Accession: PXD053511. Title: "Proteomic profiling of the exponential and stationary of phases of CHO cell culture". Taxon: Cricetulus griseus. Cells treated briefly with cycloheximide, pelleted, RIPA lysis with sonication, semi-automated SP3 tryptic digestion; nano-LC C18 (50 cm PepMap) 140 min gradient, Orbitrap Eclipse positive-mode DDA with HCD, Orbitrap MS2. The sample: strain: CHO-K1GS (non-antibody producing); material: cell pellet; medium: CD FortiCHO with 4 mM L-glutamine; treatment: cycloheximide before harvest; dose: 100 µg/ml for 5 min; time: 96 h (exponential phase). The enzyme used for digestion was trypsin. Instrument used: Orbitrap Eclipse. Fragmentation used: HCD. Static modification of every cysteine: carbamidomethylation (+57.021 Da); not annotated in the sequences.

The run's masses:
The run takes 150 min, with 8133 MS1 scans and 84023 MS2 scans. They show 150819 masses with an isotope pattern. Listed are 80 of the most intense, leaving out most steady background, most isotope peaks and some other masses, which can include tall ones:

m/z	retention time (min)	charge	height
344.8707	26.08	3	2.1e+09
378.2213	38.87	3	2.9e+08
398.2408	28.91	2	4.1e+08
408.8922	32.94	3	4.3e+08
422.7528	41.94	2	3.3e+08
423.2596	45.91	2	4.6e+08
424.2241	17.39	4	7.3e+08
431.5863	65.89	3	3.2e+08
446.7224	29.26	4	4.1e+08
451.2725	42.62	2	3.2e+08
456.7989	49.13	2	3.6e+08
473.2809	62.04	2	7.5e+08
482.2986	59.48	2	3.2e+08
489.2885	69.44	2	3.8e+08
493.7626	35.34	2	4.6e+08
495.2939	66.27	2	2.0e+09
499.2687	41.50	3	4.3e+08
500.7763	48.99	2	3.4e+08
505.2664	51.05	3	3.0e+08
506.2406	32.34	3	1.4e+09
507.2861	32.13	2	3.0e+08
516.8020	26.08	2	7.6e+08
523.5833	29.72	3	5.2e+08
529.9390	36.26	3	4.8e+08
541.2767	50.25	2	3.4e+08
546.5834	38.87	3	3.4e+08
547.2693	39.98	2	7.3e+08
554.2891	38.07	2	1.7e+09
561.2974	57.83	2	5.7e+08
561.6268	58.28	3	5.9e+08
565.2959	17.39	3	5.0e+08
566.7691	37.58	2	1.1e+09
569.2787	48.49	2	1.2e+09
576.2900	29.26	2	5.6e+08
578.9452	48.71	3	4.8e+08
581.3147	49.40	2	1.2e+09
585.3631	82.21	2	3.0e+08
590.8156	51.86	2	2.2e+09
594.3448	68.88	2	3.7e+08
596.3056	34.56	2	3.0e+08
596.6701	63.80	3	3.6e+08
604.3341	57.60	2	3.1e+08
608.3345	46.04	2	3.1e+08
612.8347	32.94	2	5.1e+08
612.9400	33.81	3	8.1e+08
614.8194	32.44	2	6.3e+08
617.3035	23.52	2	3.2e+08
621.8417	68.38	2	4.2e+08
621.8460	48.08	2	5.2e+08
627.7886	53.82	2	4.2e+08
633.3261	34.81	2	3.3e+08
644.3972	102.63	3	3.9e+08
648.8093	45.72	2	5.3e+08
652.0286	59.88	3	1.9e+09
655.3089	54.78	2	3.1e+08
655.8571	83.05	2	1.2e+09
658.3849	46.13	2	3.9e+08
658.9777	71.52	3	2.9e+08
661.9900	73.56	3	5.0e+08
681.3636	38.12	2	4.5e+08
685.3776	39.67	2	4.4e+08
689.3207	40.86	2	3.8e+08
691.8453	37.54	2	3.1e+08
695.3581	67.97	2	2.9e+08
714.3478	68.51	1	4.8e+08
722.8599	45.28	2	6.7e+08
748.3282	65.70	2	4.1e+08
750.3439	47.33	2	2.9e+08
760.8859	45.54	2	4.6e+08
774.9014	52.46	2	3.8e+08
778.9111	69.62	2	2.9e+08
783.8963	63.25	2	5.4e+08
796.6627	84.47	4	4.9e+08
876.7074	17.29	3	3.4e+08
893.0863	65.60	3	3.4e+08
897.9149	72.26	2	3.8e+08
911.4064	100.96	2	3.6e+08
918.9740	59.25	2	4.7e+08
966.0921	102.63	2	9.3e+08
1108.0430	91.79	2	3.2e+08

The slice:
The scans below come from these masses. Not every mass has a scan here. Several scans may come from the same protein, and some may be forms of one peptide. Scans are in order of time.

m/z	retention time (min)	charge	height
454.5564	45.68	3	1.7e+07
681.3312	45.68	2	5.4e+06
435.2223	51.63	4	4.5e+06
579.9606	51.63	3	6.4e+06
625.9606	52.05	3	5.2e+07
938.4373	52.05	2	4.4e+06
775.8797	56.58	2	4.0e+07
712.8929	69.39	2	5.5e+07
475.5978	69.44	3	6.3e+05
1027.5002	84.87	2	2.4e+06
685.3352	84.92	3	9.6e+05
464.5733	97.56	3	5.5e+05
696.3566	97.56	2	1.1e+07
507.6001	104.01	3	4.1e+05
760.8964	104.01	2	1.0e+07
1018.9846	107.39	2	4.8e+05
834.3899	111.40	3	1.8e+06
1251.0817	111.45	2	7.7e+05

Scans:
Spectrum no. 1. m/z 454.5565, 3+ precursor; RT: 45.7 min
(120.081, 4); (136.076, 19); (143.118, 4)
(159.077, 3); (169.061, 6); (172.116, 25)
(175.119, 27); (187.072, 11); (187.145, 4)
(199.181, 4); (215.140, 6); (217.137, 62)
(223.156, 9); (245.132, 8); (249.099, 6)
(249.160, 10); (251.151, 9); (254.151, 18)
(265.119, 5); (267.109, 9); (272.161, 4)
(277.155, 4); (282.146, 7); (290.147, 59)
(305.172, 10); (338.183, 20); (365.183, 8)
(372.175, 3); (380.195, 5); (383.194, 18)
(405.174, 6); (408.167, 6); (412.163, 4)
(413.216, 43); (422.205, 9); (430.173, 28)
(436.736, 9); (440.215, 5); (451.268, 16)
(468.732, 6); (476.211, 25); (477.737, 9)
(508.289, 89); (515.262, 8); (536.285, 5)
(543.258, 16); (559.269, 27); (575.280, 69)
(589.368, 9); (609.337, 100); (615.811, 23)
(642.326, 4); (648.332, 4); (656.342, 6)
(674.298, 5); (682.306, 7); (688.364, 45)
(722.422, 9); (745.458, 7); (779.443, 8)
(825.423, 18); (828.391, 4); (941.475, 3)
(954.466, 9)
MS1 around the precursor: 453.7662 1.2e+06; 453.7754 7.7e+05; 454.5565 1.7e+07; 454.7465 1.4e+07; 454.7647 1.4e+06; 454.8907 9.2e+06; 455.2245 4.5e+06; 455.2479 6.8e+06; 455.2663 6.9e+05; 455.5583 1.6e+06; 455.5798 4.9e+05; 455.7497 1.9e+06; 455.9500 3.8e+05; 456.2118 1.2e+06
Best match: MLYEHIVADDR
ID confidence: almost certain
Protein: Terpene cyclase/mutase family member (Lss, G3H8Y0)
Identified fragments:
Y immonium	136.076
y1	175.119
a2	217.137
int HI-CO	223.156
b2	245.132
int EH-H2O	249.099
int LY-CO	249.160
int HI	251.151
int EH	267.109
int LY	277.155
y2	290.147
int EHI	380.195
y3	405.174
int YEH-H2O	412.163
y7++	413.216
int YEH	430.173
y8-H2O++	468.732
y4	476.211
y8++	477.737
int LYEH	543.258
y9++	559.269
y5	575.280
y10++	615.811
b5	674.298
y6	688.364
y7	825.423
y8	954.466
Further peaks fit a co-eluting peptide: EGITGLYR, 2+, precursor 454.75. Ions: b2 187.072, y2 338.183, y3 451.268, y4 508.289, y5 609.337, y6 722.422, y7 779.443

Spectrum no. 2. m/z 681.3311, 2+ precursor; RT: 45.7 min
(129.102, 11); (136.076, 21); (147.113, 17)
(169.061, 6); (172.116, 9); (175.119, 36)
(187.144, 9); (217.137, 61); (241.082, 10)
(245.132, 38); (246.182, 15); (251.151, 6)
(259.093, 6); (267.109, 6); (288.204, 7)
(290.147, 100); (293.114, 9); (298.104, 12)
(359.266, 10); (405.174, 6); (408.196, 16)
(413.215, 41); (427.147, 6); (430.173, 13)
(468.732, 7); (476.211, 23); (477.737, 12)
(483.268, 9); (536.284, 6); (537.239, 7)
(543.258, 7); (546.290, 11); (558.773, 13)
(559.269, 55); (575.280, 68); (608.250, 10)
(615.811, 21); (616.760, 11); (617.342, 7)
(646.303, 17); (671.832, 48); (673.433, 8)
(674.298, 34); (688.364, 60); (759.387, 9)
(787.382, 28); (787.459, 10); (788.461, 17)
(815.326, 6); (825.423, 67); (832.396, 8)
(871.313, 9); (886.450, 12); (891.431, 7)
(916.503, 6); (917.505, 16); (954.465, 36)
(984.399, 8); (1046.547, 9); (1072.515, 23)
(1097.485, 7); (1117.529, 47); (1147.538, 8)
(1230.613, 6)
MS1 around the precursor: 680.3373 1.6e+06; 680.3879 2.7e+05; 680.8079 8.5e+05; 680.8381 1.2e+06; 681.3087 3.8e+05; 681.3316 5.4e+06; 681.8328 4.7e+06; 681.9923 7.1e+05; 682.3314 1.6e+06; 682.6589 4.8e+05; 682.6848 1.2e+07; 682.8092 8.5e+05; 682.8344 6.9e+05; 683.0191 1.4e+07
The same neutral mass as scan 1, in a different charge state and at about the same time. Shared peaks include scan 1's y5, y6, y7, y7++, y8, y8++, y9++ and y10++.
Best match: MLYEHIVADDR
ID confidence: almost certain
Protein: Terpene cyclase/mutase family member (Lss, G3H8Y0)
Identified fragments:
Y immonium	136.076
y1	175.119
a2	217.137
b2	245.132
int HI	251.151
int EH	267.109
y2	290.147
int YE	293.114
y3	405.174
b3	408.196
y7++	413.215
int YEH	430.173
y8-H2O++	468.732
y4	476.211
y8++	477.737
b4	537.239
int LYEH	543.258
y9++	559.269
y5	575.280
y10++	615.811
a5	646.303
b5	674.298
y6	688.364
a6	759.387
b6	787.382
y7	825.423
b7	886.450
y8	954.465
b9	1072.515
y9	1117.529
y10	1230.613

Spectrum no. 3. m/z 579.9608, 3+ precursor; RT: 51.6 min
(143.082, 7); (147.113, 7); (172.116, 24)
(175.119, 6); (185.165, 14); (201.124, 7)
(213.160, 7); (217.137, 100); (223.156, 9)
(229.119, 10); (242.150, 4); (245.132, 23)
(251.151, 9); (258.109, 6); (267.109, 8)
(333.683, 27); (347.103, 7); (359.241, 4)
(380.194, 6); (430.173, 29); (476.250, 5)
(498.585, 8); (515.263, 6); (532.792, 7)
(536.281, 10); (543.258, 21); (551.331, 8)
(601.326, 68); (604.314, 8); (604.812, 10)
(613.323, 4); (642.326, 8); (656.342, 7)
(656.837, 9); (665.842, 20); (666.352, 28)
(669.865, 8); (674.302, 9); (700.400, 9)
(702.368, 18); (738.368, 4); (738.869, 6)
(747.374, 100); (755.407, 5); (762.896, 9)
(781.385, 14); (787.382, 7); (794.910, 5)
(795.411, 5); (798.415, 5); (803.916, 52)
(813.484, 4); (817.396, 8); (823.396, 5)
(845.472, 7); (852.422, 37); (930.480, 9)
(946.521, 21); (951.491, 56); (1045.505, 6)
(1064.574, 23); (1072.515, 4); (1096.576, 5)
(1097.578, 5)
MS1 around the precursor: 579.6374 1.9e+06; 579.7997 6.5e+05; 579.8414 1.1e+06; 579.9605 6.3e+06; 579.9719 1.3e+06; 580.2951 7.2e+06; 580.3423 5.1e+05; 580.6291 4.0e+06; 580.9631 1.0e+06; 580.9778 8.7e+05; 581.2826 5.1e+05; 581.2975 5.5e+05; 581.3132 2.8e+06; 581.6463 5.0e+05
Compared with scan 1, the neutral mass is about 376.21 Da heavier. The peaks in common include that scan's b2 and b5. Shifted by that mass: scan 1's y1 to 551.331 (y4 here), y2 to 666.352 (y5 here), y3 to 781.385 (y6 here), y4 to 852.422 (y7 here), y5 to 951.491 (y8 here).
Best match: MLYEHIVADDRFTK
ID confidence: almost certain
Protein: Terpene cyclase/mutase family member (Lss, G3H8Y0)
Identified fragments:
y1	147.113
int IV-CO	185.165
int IV	213.160
a2	217.137
int HI-CO	223.156
b2	245.132
int HI	251.151
int EH	267.109
y5++	333.683
int EHI	380.194
int YEH	430.173
y8++	476.250
y12+++	498.585
y9++	532.792
y13+++	536.281
int LYEH	543.258
y4	551.331
y10++	601.326
y11-H2O++	656.837
y11++	665.842
y5	666.352
b5	674.302
y12-H2O++	738.368
y12-H2O++ M+1	738.869
y12++	747.374
y6	781.385
b6	787.382
y13-H2O++	794.910
y13-H2O++ M+1	795.411
y13++	803.916
y7	852.422
y8	951.491
y9	1064.574
b9	1072.515
Further peaks fit a co-eluting peptide: IDIDPEETVK, 2+, precursor 579.80. Ions: b2 229.119, y6 702.368, y7 817.396, y8 930.480, y9 1045.505

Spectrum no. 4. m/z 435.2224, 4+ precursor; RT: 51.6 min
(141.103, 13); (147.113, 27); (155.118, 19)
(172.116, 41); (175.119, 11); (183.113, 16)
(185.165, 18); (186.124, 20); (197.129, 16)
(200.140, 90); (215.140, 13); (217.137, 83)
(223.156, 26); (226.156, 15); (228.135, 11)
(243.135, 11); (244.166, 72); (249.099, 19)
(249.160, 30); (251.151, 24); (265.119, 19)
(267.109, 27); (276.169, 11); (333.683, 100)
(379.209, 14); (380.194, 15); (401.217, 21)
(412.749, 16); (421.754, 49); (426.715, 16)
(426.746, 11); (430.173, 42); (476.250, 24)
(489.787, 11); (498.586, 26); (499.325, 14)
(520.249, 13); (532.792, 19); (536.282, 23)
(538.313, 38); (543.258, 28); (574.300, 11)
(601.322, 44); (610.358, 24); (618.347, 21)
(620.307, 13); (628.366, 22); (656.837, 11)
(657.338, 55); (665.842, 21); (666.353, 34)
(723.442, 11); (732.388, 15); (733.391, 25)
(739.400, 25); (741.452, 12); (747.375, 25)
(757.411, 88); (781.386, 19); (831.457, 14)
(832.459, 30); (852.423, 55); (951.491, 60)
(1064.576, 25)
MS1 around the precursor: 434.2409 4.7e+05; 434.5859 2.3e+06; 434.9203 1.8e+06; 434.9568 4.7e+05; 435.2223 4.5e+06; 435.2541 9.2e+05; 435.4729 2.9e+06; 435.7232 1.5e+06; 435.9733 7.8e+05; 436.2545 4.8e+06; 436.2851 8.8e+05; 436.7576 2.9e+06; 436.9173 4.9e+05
The same neutral mass as scan 3, in a different charge state and at about the same time. The peaks in common include that scan's y8++, y9, y9++, y10++, y11++, y12++, y12+++ and y13+++.
Best match: MLYEHIVADDRFTK
ID confidence: almost certain
Protein: Terpene cyclase/mutase family member (Lss, G3H8Y0)
Identified fragments:
y1	147.113
a2	217.137
int HI-CO	223.156
int EH-H2O	249.099
int HI	251.151
int EH	267.109
y4++	276.169
y5++	333.683
int EHI	380.194
y10+++	401.217
y7++	426.715
int YEH	430.173
y8++	476.250
y12+++	498.586
int DRFT	520.249
y9++	532.792
y13+++	536.282
int LYEH	543.258
y10++	601.322
y11-H2O++	656.837
y11++	665.842
y5	666.353
y12++	747.375
y6	781.386
y7	852.423
y8	951.491
y9	1064.576

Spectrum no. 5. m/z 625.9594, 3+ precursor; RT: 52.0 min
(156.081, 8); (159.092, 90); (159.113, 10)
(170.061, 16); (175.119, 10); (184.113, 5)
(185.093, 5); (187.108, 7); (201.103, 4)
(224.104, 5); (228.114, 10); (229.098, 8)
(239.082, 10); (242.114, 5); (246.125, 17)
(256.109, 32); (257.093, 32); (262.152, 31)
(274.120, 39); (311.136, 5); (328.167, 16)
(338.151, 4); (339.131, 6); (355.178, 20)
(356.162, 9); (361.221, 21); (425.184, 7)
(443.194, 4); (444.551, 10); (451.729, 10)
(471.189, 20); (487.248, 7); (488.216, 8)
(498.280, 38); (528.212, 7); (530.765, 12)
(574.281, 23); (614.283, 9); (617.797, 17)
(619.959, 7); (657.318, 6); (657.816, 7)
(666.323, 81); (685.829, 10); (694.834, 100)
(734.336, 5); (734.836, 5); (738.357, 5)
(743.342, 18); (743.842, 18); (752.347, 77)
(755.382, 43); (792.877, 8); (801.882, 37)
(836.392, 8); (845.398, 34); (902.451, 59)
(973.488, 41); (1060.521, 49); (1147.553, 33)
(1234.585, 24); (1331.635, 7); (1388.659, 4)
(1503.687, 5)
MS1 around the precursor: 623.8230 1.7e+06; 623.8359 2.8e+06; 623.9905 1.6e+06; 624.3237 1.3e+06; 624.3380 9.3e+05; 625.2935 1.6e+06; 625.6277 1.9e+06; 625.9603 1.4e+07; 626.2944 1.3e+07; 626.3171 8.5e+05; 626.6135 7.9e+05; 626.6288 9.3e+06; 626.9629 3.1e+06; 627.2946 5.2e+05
Best match: WSVDGPSSSAFQEHVSR
ID confidence: almost certain
Protein: Terpene cyclase/mutase family member (Lss, G3H8Y0)
Identified fragments:
W immonium	159.092
int SV-CO	159.113
y1	175.119
int PS	185.093
int SV	187.108
int GPS-H2O	224.104
int GPS	242.114
a2	246.125
b2-H2O	256.109
y2	262.152
b2	274.120
b3-H2O	355.178
y3	361.221
y7++	451.729
y8++	487.248
b4	488.216
y4	498.280
y9++	530.765
y10++	574.281
y11++	617.797
precursor-H2O+++	619.959
y12-H2O++	657.318
y12-NH3++	657.816
y12++	666.323
y13-H2O++	685.829
y13++	694.834
y6-NH3	738.357
y14-H2O++	743.342
y14-H2O++ M+1	743.842
y14++	752.347
y6	755.382
y15-H2O++	792.877
y15++	801.882
y16-H2O++	836.392
y16++	845.398
y7	902.451
y8	973.488
y9	1060.521
y10	1147.553
y11	1234.585
y12	1331.635
y13	1388.659
y14	1503.687

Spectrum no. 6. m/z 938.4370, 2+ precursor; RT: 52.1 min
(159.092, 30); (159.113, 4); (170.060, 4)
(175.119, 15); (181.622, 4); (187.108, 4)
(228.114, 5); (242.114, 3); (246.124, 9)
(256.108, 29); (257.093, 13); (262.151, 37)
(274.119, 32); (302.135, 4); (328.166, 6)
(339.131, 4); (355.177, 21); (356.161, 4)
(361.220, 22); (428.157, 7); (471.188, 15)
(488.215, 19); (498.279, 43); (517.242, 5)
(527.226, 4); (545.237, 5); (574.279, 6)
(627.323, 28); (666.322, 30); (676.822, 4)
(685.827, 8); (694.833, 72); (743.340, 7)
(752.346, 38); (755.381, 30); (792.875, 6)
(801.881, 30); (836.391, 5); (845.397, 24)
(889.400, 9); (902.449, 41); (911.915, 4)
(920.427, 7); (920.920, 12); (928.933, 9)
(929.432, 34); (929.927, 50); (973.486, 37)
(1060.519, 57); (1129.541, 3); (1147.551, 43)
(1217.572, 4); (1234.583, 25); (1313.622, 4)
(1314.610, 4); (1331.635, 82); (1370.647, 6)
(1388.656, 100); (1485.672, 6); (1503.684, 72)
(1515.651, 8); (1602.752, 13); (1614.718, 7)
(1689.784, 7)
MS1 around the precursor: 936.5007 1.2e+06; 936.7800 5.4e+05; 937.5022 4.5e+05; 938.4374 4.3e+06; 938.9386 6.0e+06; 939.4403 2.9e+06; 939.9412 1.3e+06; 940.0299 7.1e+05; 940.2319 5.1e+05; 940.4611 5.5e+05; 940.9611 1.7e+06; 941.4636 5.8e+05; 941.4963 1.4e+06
Same neutral mass as scan 5, at another charge and at about the same time. Shared peaks include that scan's y12, y12++, y13, y13++, y14, y14++, y15++ and y16++.
Best match: WSVDGPSSSAFQEHVSR
ID confidence: almost certain
Protein: Terpene cyclase/mutase family member (Lss, G3H8Y0)
Identified fragments:
W immonium	159.092
int SV-CO	159.113
y1	175.119
int SV	187.108
int GPS	242.114
a2	246.124
b2-H2O	256.108
y2	262.151
b2	274.119
int SVD	302.135
b3-H2O	355.177
y3	361.220
b4	488.215
y4	498.279
a5	517.242
b5-H2O	527.226
b5	545.237
y10++	574.279
y5	627.323
y12++	666.322
y13-H2O++	685.827
y13++	694.833
y14-H2O++	743.340
y14++	752.346
y6	755.381
y15-H2O++	792.875
y15++	801.881
y16-H2O++	836.391
y16++	845.397
y7	902.449
precursor-H2O++	929.432
precursor-NH3++	929.927
y8	973.486
y9	1060.519
y10-H2O	1129.541
y10	1147.551
y11	1234.583
y12-H2O	1313.622
y12-NH3	1314.610
y12	1331.635
y13-H2O	1370.647
y13	1388.656
y14-H2O	1485.672
y14	1503.684
b14	1515.651
y15	1602.752
b15	1614.718
y16	1689.784

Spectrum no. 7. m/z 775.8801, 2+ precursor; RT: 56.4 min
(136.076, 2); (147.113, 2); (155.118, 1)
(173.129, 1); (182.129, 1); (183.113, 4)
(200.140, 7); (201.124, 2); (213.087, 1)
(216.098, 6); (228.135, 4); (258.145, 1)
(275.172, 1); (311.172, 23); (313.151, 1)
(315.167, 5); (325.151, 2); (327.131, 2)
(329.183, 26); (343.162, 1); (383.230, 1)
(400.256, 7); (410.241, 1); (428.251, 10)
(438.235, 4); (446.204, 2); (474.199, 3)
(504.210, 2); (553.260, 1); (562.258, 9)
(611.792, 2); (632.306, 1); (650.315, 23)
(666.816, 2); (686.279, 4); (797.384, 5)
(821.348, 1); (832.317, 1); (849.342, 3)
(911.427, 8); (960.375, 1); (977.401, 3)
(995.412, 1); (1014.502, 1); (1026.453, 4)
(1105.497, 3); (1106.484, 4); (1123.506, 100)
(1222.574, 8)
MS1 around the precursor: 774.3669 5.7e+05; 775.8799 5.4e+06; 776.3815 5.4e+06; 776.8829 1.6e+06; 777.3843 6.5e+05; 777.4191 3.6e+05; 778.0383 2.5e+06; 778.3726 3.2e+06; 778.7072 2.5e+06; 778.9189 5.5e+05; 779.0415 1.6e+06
Best match: LSQVPDNFPDYQK
ID confidence: almost certain
Protein: Terpene cyclase/mutase family member (Lss, G3H8Y0)
Identified fragments:
Y immonium	136.076
y1	147.113
a2	173.129
b2-H2O	183.113
int QV-CO	200.140
b2	201.124
int PD	213.087
int SQ	216.098
int QV	228.135
y2-NH3	258.145
y2	275.172
b3-H2O	311.172
int SQV	315.167
int PDN	327.131
b3	329.183
a4	400.256
b4-H2O	410.241
b4	428.251
y3	438.235
int PDNF	474.199
int PDYQ	504.210
y4	553.260
y9++	562.258
y10++	611.792
y5-H2O	632.306
y5	650.315
y11-H2O++	666.816
int PDNFPD	686.279
y6	797.384
y7	911.427
y8	1026.453
y9-H2O	1105.497
y9-NH3	1106.484
y9	1123.506
y10	1222.574

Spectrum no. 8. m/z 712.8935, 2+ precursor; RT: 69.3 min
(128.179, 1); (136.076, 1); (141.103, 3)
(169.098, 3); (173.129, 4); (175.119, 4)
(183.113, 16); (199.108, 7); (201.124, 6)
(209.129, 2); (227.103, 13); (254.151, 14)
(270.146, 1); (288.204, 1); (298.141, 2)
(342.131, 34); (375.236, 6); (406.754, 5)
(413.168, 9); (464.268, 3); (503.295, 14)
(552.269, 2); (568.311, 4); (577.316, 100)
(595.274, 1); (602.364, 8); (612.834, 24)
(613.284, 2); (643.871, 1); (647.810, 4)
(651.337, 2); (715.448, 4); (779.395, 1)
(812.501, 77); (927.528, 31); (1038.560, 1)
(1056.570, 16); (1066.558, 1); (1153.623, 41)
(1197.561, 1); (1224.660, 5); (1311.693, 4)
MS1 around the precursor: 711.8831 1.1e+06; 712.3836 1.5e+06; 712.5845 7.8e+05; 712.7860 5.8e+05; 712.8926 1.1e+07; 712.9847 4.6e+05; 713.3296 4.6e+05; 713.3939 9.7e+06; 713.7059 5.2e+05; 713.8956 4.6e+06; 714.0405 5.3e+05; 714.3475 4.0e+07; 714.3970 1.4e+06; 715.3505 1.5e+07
Best match: LSAPEDPLVQSLR
ID confidence: almost certain
Protein: Terpene cyclase/mutase family member (Lss, G3H8Y0)
Identified fragments:
int AP-CO	141.103
int AP	169.098
a2	173.129
y1	175.119
b2-H2O	183.113
int PE-CO	199.108
b2	201.124
int PE	227.103
b3-H2O	254.151
y2	288.204
int APE	298.141
int PED	342.131
y3	375.236
y7++	406.754
int APED	413.168
y8++	464.268
y4	503.295
int PEDPL	552.269
y10-H2O++	568.311
y10++	577.316
b6-H2O	595.274
y5	602.364
y11++	612.834
b6	613.284
int PEDPLV	651.337
y6	715.448
y7	812.501
y8	927.528
y9-H2O	1038.560
y9	1056.570
y10	1153.623
y11	1224.660
y12	1311.693

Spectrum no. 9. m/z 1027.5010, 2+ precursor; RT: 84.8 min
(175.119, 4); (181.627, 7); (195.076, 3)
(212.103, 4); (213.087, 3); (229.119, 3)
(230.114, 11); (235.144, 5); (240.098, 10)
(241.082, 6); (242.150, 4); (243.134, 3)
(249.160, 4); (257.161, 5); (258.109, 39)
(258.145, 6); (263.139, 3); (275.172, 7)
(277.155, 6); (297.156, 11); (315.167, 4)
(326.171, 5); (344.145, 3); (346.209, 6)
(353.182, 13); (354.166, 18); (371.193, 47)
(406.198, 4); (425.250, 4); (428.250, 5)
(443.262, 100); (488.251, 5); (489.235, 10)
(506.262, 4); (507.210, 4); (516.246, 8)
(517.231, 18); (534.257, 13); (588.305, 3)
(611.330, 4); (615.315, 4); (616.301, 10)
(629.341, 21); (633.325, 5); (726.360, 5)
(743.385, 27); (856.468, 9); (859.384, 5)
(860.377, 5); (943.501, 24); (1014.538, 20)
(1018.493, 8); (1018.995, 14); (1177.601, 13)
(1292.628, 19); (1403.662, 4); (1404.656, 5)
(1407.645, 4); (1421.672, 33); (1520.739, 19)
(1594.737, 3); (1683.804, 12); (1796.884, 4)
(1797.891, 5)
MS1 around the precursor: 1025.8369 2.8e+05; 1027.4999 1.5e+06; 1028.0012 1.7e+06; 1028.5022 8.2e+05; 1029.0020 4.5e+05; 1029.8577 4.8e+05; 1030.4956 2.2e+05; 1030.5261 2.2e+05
Best match: QELYVEDYASINWPAQK
ID confidence: almost certain
Protein: Terpene cyclase/mutase family member (Lss, G3H8Y0)
Identified fragments:
int VE	229.119
a2	230.114
int YV-CO	235.144
b2-H2O	240.098
b2-NH3	241.082
int EL	243.134
int LY-CO	249.160
y2-H2O	257.161
b2	258.109
y2-NH3	258.145
int YV	263.139
y2	275.172
int LY	277.155
int PAQ	297.156
int SIN	315.167
int VED	344.145
y3	346.209
b3-H2O	353.182
b3-NH3	354.166
b3	371.193
int ELY	406.198
y4-H2O	425.250
y4	443.262
a4	506.262
int YVED	507.210
b4-H2O	516.246
b4-NH3	517.231
b4	534.257
b5-H2O	615.315
b5-NH3	616.301
y5	629.341
b5	633.325
y6-NH3	726.360
y6	743.385
y7	856.468
b7-H2O	859.384
y8	943.501
y9	1014.538
precursor-H2O++	1018.493
precursor-H2O++ M+1	1018.995
y10	1177.601
y11	1292.628
y12-H2O	1403.662
y12-NH3	1404.656
b12-H2O	1407.645
y12	1421.672
y13	1520.739
y14	1683.804
y15	1796.884
y15 M+1	1797.891

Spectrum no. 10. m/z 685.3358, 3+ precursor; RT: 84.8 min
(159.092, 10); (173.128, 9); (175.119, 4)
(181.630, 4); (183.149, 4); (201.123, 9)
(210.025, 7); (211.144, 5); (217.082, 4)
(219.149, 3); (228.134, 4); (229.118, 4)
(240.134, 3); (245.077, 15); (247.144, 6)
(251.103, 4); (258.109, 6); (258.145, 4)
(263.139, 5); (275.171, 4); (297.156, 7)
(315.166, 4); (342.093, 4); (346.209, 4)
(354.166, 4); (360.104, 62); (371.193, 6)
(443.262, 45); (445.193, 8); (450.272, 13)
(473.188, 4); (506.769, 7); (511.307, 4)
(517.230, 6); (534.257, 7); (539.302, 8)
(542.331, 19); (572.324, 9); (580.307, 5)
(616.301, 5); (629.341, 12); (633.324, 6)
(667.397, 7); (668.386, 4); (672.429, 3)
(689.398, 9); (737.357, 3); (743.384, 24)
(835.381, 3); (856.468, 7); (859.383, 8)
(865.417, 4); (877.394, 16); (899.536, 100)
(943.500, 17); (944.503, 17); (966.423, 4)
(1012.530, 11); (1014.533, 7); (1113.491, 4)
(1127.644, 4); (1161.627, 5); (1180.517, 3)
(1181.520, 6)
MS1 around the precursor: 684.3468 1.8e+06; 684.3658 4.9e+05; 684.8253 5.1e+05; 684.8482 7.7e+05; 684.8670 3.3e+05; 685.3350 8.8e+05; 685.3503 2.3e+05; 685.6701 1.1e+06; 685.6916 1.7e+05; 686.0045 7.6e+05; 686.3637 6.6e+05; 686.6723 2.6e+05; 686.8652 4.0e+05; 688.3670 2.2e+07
The same neutral mass as scan 9, at another charge and at about the same time. The peaks in common include that scan's y2, y3, y4, y5, y6, y7, y8 and y9.
Best match: QELYVEDYASINWPAQK
ID confidence: almost certain
Protein: Terpene cyclase/mutase family member (Lss, G3H8Y0)
Identified fragments:
W immonium	159.092
b2	258.109
y2-NH3	258.145
y2	275.171
int PAQ	297.156
int SIN	315.166
y3	346.209
b3-NH3	354.166
b3	371.193
y4	443.262
b4-NH3	517.230
b4	534.257
b5-NH3	616.301
y5	629.341
b5	633.324
y6	743.384
y7	856.468
b7-H2O	859.383
b7	877.394
y8	943.500
y8 M+1	944.503
y9	1014.533
b10-H2O	1180.517

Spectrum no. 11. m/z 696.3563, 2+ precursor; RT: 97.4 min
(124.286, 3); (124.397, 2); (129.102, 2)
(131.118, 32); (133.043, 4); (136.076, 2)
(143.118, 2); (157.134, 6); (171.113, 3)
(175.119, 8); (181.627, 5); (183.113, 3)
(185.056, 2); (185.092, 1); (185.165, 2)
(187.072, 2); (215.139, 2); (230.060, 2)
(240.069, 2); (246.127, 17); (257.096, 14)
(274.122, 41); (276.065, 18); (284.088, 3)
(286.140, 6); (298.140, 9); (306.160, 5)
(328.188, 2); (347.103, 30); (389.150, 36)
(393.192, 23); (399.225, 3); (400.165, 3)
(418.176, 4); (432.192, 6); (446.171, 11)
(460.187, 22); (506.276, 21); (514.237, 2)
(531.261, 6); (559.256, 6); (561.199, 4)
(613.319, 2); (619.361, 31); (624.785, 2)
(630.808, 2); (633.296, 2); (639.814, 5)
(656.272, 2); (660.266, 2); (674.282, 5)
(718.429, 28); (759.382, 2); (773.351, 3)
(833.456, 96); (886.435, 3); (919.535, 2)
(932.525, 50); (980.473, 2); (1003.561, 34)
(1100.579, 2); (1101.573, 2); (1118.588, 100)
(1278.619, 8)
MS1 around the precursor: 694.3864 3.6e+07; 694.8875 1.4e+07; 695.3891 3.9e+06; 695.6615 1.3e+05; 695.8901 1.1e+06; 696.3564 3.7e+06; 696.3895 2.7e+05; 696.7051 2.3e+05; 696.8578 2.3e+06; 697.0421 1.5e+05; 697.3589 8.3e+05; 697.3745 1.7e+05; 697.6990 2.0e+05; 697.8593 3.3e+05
Best match: LCDAVDVLLSMR
ID confidence: almost certain
Protein: Terpene cyclase/mutase family member (Lss, G3H8Y0)
Identified fragments:
C(cam) immonium	133.043
int AV-CO	143.118
int AV	171.113
y1	175.119
int DA	187.072
a2	246.127
b2	274.122
int CD	276.065
int DAV	286.140
y2	306.160
int DVL	328.188
int CDA	347.103
b3	389.150
y3	393.192
a4	432.192
int CDAV	446.171
b4	460.187
y4	506.276
a5	531.261
b5	559.256
y5	619.361
y11-H2O++	630.808
y11++	639.814
b6-H2O	656.272
b6	674.282
y6	718.429
b7	773.351
y7	833.456
b8	886.435
y8	932.525
y9	1003.561
y10-H2O	1100.579
y10-H2O M+1	1101.573
y10	1118.588
y11	1278.619

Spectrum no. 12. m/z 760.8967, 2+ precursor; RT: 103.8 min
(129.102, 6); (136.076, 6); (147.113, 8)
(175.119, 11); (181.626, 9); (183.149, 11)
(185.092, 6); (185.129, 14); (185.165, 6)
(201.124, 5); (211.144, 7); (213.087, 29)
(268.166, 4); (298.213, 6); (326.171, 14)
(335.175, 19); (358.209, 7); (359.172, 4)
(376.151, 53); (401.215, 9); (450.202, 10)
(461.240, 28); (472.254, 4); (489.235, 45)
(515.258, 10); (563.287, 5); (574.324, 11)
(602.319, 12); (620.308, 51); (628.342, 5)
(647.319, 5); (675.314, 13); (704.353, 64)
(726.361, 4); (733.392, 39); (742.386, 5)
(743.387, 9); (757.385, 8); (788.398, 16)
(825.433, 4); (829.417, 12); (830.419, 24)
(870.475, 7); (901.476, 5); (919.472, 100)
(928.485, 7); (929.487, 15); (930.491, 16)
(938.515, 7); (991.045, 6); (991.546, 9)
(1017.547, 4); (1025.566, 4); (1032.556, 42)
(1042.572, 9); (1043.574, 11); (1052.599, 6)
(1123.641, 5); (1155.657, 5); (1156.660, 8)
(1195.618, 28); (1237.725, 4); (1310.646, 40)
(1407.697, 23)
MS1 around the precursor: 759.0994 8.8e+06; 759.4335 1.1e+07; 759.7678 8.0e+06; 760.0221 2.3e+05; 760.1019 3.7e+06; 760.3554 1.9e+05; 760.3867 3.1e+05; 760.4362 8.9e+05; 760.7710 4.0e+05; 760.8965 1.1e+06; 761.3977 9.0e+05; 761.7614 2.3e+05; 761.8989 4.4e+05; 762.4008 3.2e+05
Best match: IPDYIWLGLDGMK
ID confidence: almost certain
Protein: Terpene cyclase/mutase family member (Lss, G3H8Y0)
Identified fragments:
y1-H2O	129.102
Y immonium	136.076
y1	147.113
a2	183.149
int PD-CO	185.092
b2	211.144
int PD	213.087
b3	326.171
y3	335.175
int PDY	376.151
y4	450.202
a4	461.240
b4	489.235
y5	563.287
a5	574.324
b5	602.319
y6	620.308
y11-NH3++	647.319
int PDYIW	675.314
y12++	704.353
y7	733.392
b6	788.398
b7	901.476
y8	919.472
y9	1032.556
y10	1195.618
y11	1310.646
y12	1407.697

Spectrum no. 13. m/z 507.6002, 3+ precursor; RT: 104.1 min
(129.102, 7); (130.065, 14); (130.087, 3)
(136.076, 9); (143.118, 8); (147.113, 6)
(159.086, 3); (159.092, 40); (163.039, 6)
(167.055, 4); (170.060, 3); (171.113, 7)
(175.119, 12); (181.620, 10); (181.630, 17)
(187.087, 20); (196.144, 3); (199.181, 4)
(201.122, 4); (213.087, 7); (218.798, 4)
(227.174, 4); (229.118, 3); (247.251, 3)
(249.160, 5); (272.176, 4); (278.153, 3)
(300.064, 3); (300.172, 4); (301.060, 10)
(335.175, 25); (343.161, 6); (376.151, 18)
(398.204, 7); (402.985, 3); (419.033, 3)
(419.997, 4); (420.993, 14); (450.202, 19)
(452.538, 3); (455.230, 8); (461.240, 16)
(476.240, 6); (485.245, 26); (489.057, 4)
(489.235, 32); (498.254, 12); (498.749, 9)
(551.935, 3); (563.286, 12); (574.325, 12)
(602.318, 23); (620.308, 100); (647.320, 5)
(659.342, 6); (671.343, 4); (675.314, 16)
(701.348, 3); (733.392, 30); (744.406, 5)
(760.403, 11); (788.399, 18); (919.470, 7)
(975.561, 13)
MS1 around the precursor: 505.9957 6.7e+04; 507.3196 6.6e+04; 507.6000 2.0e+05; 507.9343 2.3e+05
Same neutral mass as scan 12, at another charge and at about the same time. Shared peaks include that scan's b6, y1, y3, y4, y5, y6, y7 and y8.
Best match: IPDYIWLGLDGMK
ID confidence: almost certain
Protein: Terpene cyclase/mutase family member (Lss, G3H8Y0)
Identified fragments:
y1-H2O	129.102
y1-NH3	130.087
Y immonium	136.076
int LG-CO	143.118
y1	147.113
W immonium	159.092
int LG	171.113
int LD-CO	201.122
int PD	213.087
int LD	229.118
int IW-CO	272.176
y2	278.153
int IW	300.172
y3	335.175
int GLDG	343.161
int PDY	376.151
y4	450.202
a4	461.240
b4	489.235
y5	563.286
a5	574.325
b5	602.318
y6	620.308
int PDYIW	675.314
y7	733.392
a6	760.403
b6	788.399
y8	919.470

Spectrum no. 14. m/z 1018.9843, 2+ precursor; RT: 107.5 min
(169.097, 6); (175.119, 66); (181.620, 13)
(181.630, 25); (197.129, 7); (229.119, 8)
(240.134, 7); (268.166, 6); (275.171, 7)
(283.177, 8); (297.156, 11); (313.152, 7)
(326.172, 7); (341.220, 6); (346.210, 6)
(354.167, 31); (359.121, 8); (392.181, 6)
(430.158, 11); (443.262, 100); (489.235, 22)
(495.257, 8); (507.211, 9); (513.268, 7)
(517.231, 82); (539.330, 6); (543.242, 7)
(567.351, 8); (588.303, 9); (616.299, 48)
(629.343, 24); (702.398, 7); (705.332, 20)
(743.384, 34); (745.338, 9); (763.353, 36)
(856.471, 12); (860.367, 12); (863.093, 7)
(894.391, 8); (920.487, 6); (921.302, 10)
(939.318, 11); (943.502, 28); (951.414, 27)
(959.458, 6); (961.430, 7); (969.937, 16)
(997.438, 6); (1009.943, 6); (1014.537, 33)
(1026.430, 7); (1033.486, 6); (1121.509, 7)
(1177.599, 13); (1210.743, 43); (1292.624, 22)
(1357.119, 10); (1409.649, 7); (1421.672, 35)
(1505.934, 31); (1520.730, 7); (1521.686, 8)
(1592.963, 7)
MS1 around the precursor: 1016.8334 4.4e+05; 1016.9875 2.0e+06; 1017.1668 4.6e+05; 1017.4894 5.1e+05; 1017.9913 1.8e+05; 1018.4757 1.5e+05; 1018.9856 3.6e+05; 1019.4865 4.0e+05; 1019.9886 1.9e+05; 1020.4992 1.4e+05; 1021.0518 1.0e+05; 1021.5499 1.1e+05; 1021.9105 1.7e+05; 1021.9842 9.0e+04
Compared with scan 10, this peptide measures about 17.03 Da lighter. Shared peaks include scan 10's y2, y3, y4, y5, y6, y7, y8 and y9. Moved by the same mass: that scan's b3 to 354.167, b4 to 517.231, b5 to 616.299, b7 to 860.367.
Best match: [Gln->pyro-Glu]-QELYVEDYASINWPAQK
ID confidence: almost certain
Protein: Terpene cyclase/mutase family member (Lss, G3H8Y0)
Identified fragments:
int PA	169.097
int VE	229.119
y2	275.171
int PAQ	297.156
a3	326.172
y3	346.210
b3	354.167
int YVE	392.181
y4	443.262
a4	489.235
int YVED	507.211
b4	517.231
a5	588.303
b5	616.299
y5	629.343
y6	743.384
b6	745.338
y7	856.471
b7	860.367
y8	943.502
y9	1014.537
y10	1177.599
y11	1292.624
y12	1421.672
y13	1520.730

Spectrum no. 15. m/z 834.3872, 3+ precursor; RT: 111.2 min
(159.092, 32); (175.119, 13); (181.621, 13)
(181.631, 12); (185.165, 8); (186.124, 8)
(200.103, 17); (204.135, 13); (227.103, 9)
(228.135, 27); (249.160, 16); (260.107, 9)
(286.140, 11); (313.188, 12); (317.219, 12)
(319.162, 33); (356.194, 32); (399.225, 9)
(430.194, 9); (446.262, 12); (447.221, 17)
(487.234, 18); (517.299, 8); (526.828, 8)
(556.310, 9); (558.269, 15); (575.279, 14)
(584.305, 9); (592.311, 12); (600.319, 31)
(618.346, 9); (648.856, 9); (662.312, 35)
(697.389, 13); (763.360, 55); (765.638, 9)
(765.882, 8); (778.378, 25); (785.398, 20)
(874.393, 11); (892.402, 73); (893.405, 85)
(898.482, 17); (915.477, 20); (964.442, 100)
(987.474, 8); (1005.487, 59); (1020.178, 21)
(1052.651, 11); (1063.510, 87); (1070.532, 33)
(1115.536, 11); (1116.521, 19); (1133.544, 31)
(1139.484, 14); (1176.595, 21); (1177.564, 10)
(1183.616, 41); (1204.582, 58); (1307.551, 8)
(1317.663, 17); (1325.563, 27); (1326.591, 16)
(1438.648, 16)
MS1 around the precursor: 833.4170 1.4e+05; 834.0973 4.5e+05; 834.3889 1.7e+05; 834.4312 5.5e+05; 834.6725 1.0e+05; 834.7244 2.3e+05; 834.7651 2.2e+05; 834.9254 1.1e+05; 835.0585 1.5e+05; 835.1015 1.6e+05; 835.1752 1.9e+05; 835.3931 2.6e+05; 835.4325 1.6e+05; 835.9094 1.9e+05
Best match: GGFPFSTLDCGWIVADCTAEGLK
ID confidence: highly likely
Protein: Terpene cyclase/mutase family member (Lss, G3H8Y0)
Identified fragments:
W immonium	159.092
int VAD	286.140
y3	317.219
int IVAD	399.225
y4	446.262
y5	517.299
y6	618.346
y7	778.378
y8	893.405
y9	964.442
y10	1063.510
b11	1139.484
y11	1176.595
b12-H2O	1307.551
b12	1325.563
b13	1438.648

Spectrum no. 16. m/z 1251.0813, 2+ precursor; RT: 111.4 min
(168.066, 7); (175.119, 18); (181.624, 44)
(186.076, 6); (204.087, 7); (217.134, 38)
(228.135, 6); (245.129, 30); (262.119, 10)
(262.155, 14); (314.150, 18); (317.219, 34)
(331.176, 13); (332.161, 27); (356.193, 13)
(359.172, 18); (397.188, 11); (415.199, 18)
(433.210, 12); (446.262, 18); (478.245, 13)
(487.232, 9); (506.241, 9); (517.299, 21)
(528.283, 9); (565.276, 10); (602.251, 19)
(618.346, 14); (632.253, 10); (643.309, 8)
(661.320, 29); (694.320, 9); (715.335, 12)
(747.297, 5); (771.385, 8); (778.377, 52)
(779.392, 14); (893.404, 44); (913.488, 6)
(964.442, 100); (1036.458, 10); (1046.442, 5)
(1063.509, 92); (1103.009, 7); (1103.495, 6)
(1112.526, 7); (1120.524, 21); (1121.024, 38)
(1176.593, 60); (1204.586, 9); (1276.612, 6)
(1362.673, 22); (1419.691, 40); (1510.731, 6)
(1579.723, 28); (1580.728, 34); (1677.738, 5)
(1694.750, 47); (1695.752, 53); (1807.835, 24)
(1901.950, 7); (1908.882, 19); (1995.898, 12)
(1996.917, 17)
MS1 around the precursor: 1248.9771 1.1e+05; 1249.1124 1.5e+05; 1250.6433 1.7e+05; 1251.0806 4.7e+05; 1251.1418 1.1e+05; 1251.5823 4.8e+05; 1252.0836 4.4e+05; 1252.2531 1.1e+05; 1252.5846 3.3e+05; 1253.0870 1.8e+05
Same neutral mass as scan 15, in a different charge state and at about the same time. The peaks in common include scan 15's y4, y5, y6, y7, y8, y9, y10 and y11.
Best match: GGFPFSTLDCGWIVADCTAEGLK
ID confidence: almost certain
Protein: Terpene cyclase/mutase family member (Lss, G3H8Y0)
Identified fragments:
int FP-CO	217.134
int FP	245.129
b3	262.119
int PFS-H2O	314.150
y3	317.219
a4	331.176
int PFS	332.161
b4	359.172
int PFST	433.210
y4	446.262
a5	478.245
b5	506.241
y5	517.299
y6	618.346
int PFSTLD	661.320
b7	694.320
y7	778.377
y8	893.404
y9	964.442
y10	1063.509
y20++	1120.524
y20++ M+1	1121.024
y11	1176.593
y12	1362.673
y13	1419.691
y14	1579.723
y14 M+1	1580.728
y15-NH3	1677.738
y15	1694.750
y15 M+1	1695.752
y16	1807.835
y17	1908.882

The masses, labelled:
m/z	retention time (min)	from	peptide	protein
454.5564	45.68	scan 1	MLYEHIVADDR	Lss
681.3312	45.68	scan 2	MLYEHIVADDR	Lss
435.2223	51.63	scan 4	MLYEHIVADDRFTK	Lss
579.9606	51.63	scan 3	MLYEHIVADDRFTK	Lss
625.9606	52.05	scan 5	WSVDGPSSSAFQEHVSR	Lss
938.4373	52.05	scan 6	WSVDGPSSSAFQEHVSR	Lss
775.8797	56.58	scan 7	LSQVPDNFPDYQK	Lss
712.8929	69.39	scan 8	LSAPEDPLVQSLR	Lss
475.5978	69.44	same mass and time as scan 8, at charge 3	LSAPEDPLVQSLR	Lss
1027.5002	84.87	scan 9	QELYVEDYASINWPAQK	Lss
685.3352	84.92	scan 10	QELYVEDYASINWPAQK	Lss
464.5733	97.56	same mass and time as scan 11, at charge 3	LCDAVDVLLSMR	Lss
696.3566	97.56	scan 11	LCDAVDVLLSMR	Lss
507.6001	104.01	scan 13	IPDYIWLGLDGMK	Lss
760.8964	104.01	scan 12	IPDYIWLGLDGMK	Lss
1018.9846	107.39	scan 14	[Gln->pyro-Glu]-QELYVEDYASINWPAQK	Lss
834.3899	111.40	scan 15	GGFPFSTLDCGWIVADCTAEGLK	Lss
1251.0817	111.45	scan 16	GGFPFSTLDCGWIVADCTAEGLK	Lss

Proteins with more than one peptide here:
- Scans 1, 2, 3, 4, 5, 6, 7, 8, 9, 10, 11, 12, 13, 14, 15 and 16: 9 peptides of Terpene cyclase/mutase family member (Lss, G3H8Y0). These scans cover residues 250-279, 320-333, 350-379, 422-434, 442-464 and 485-496 of its 734 residues.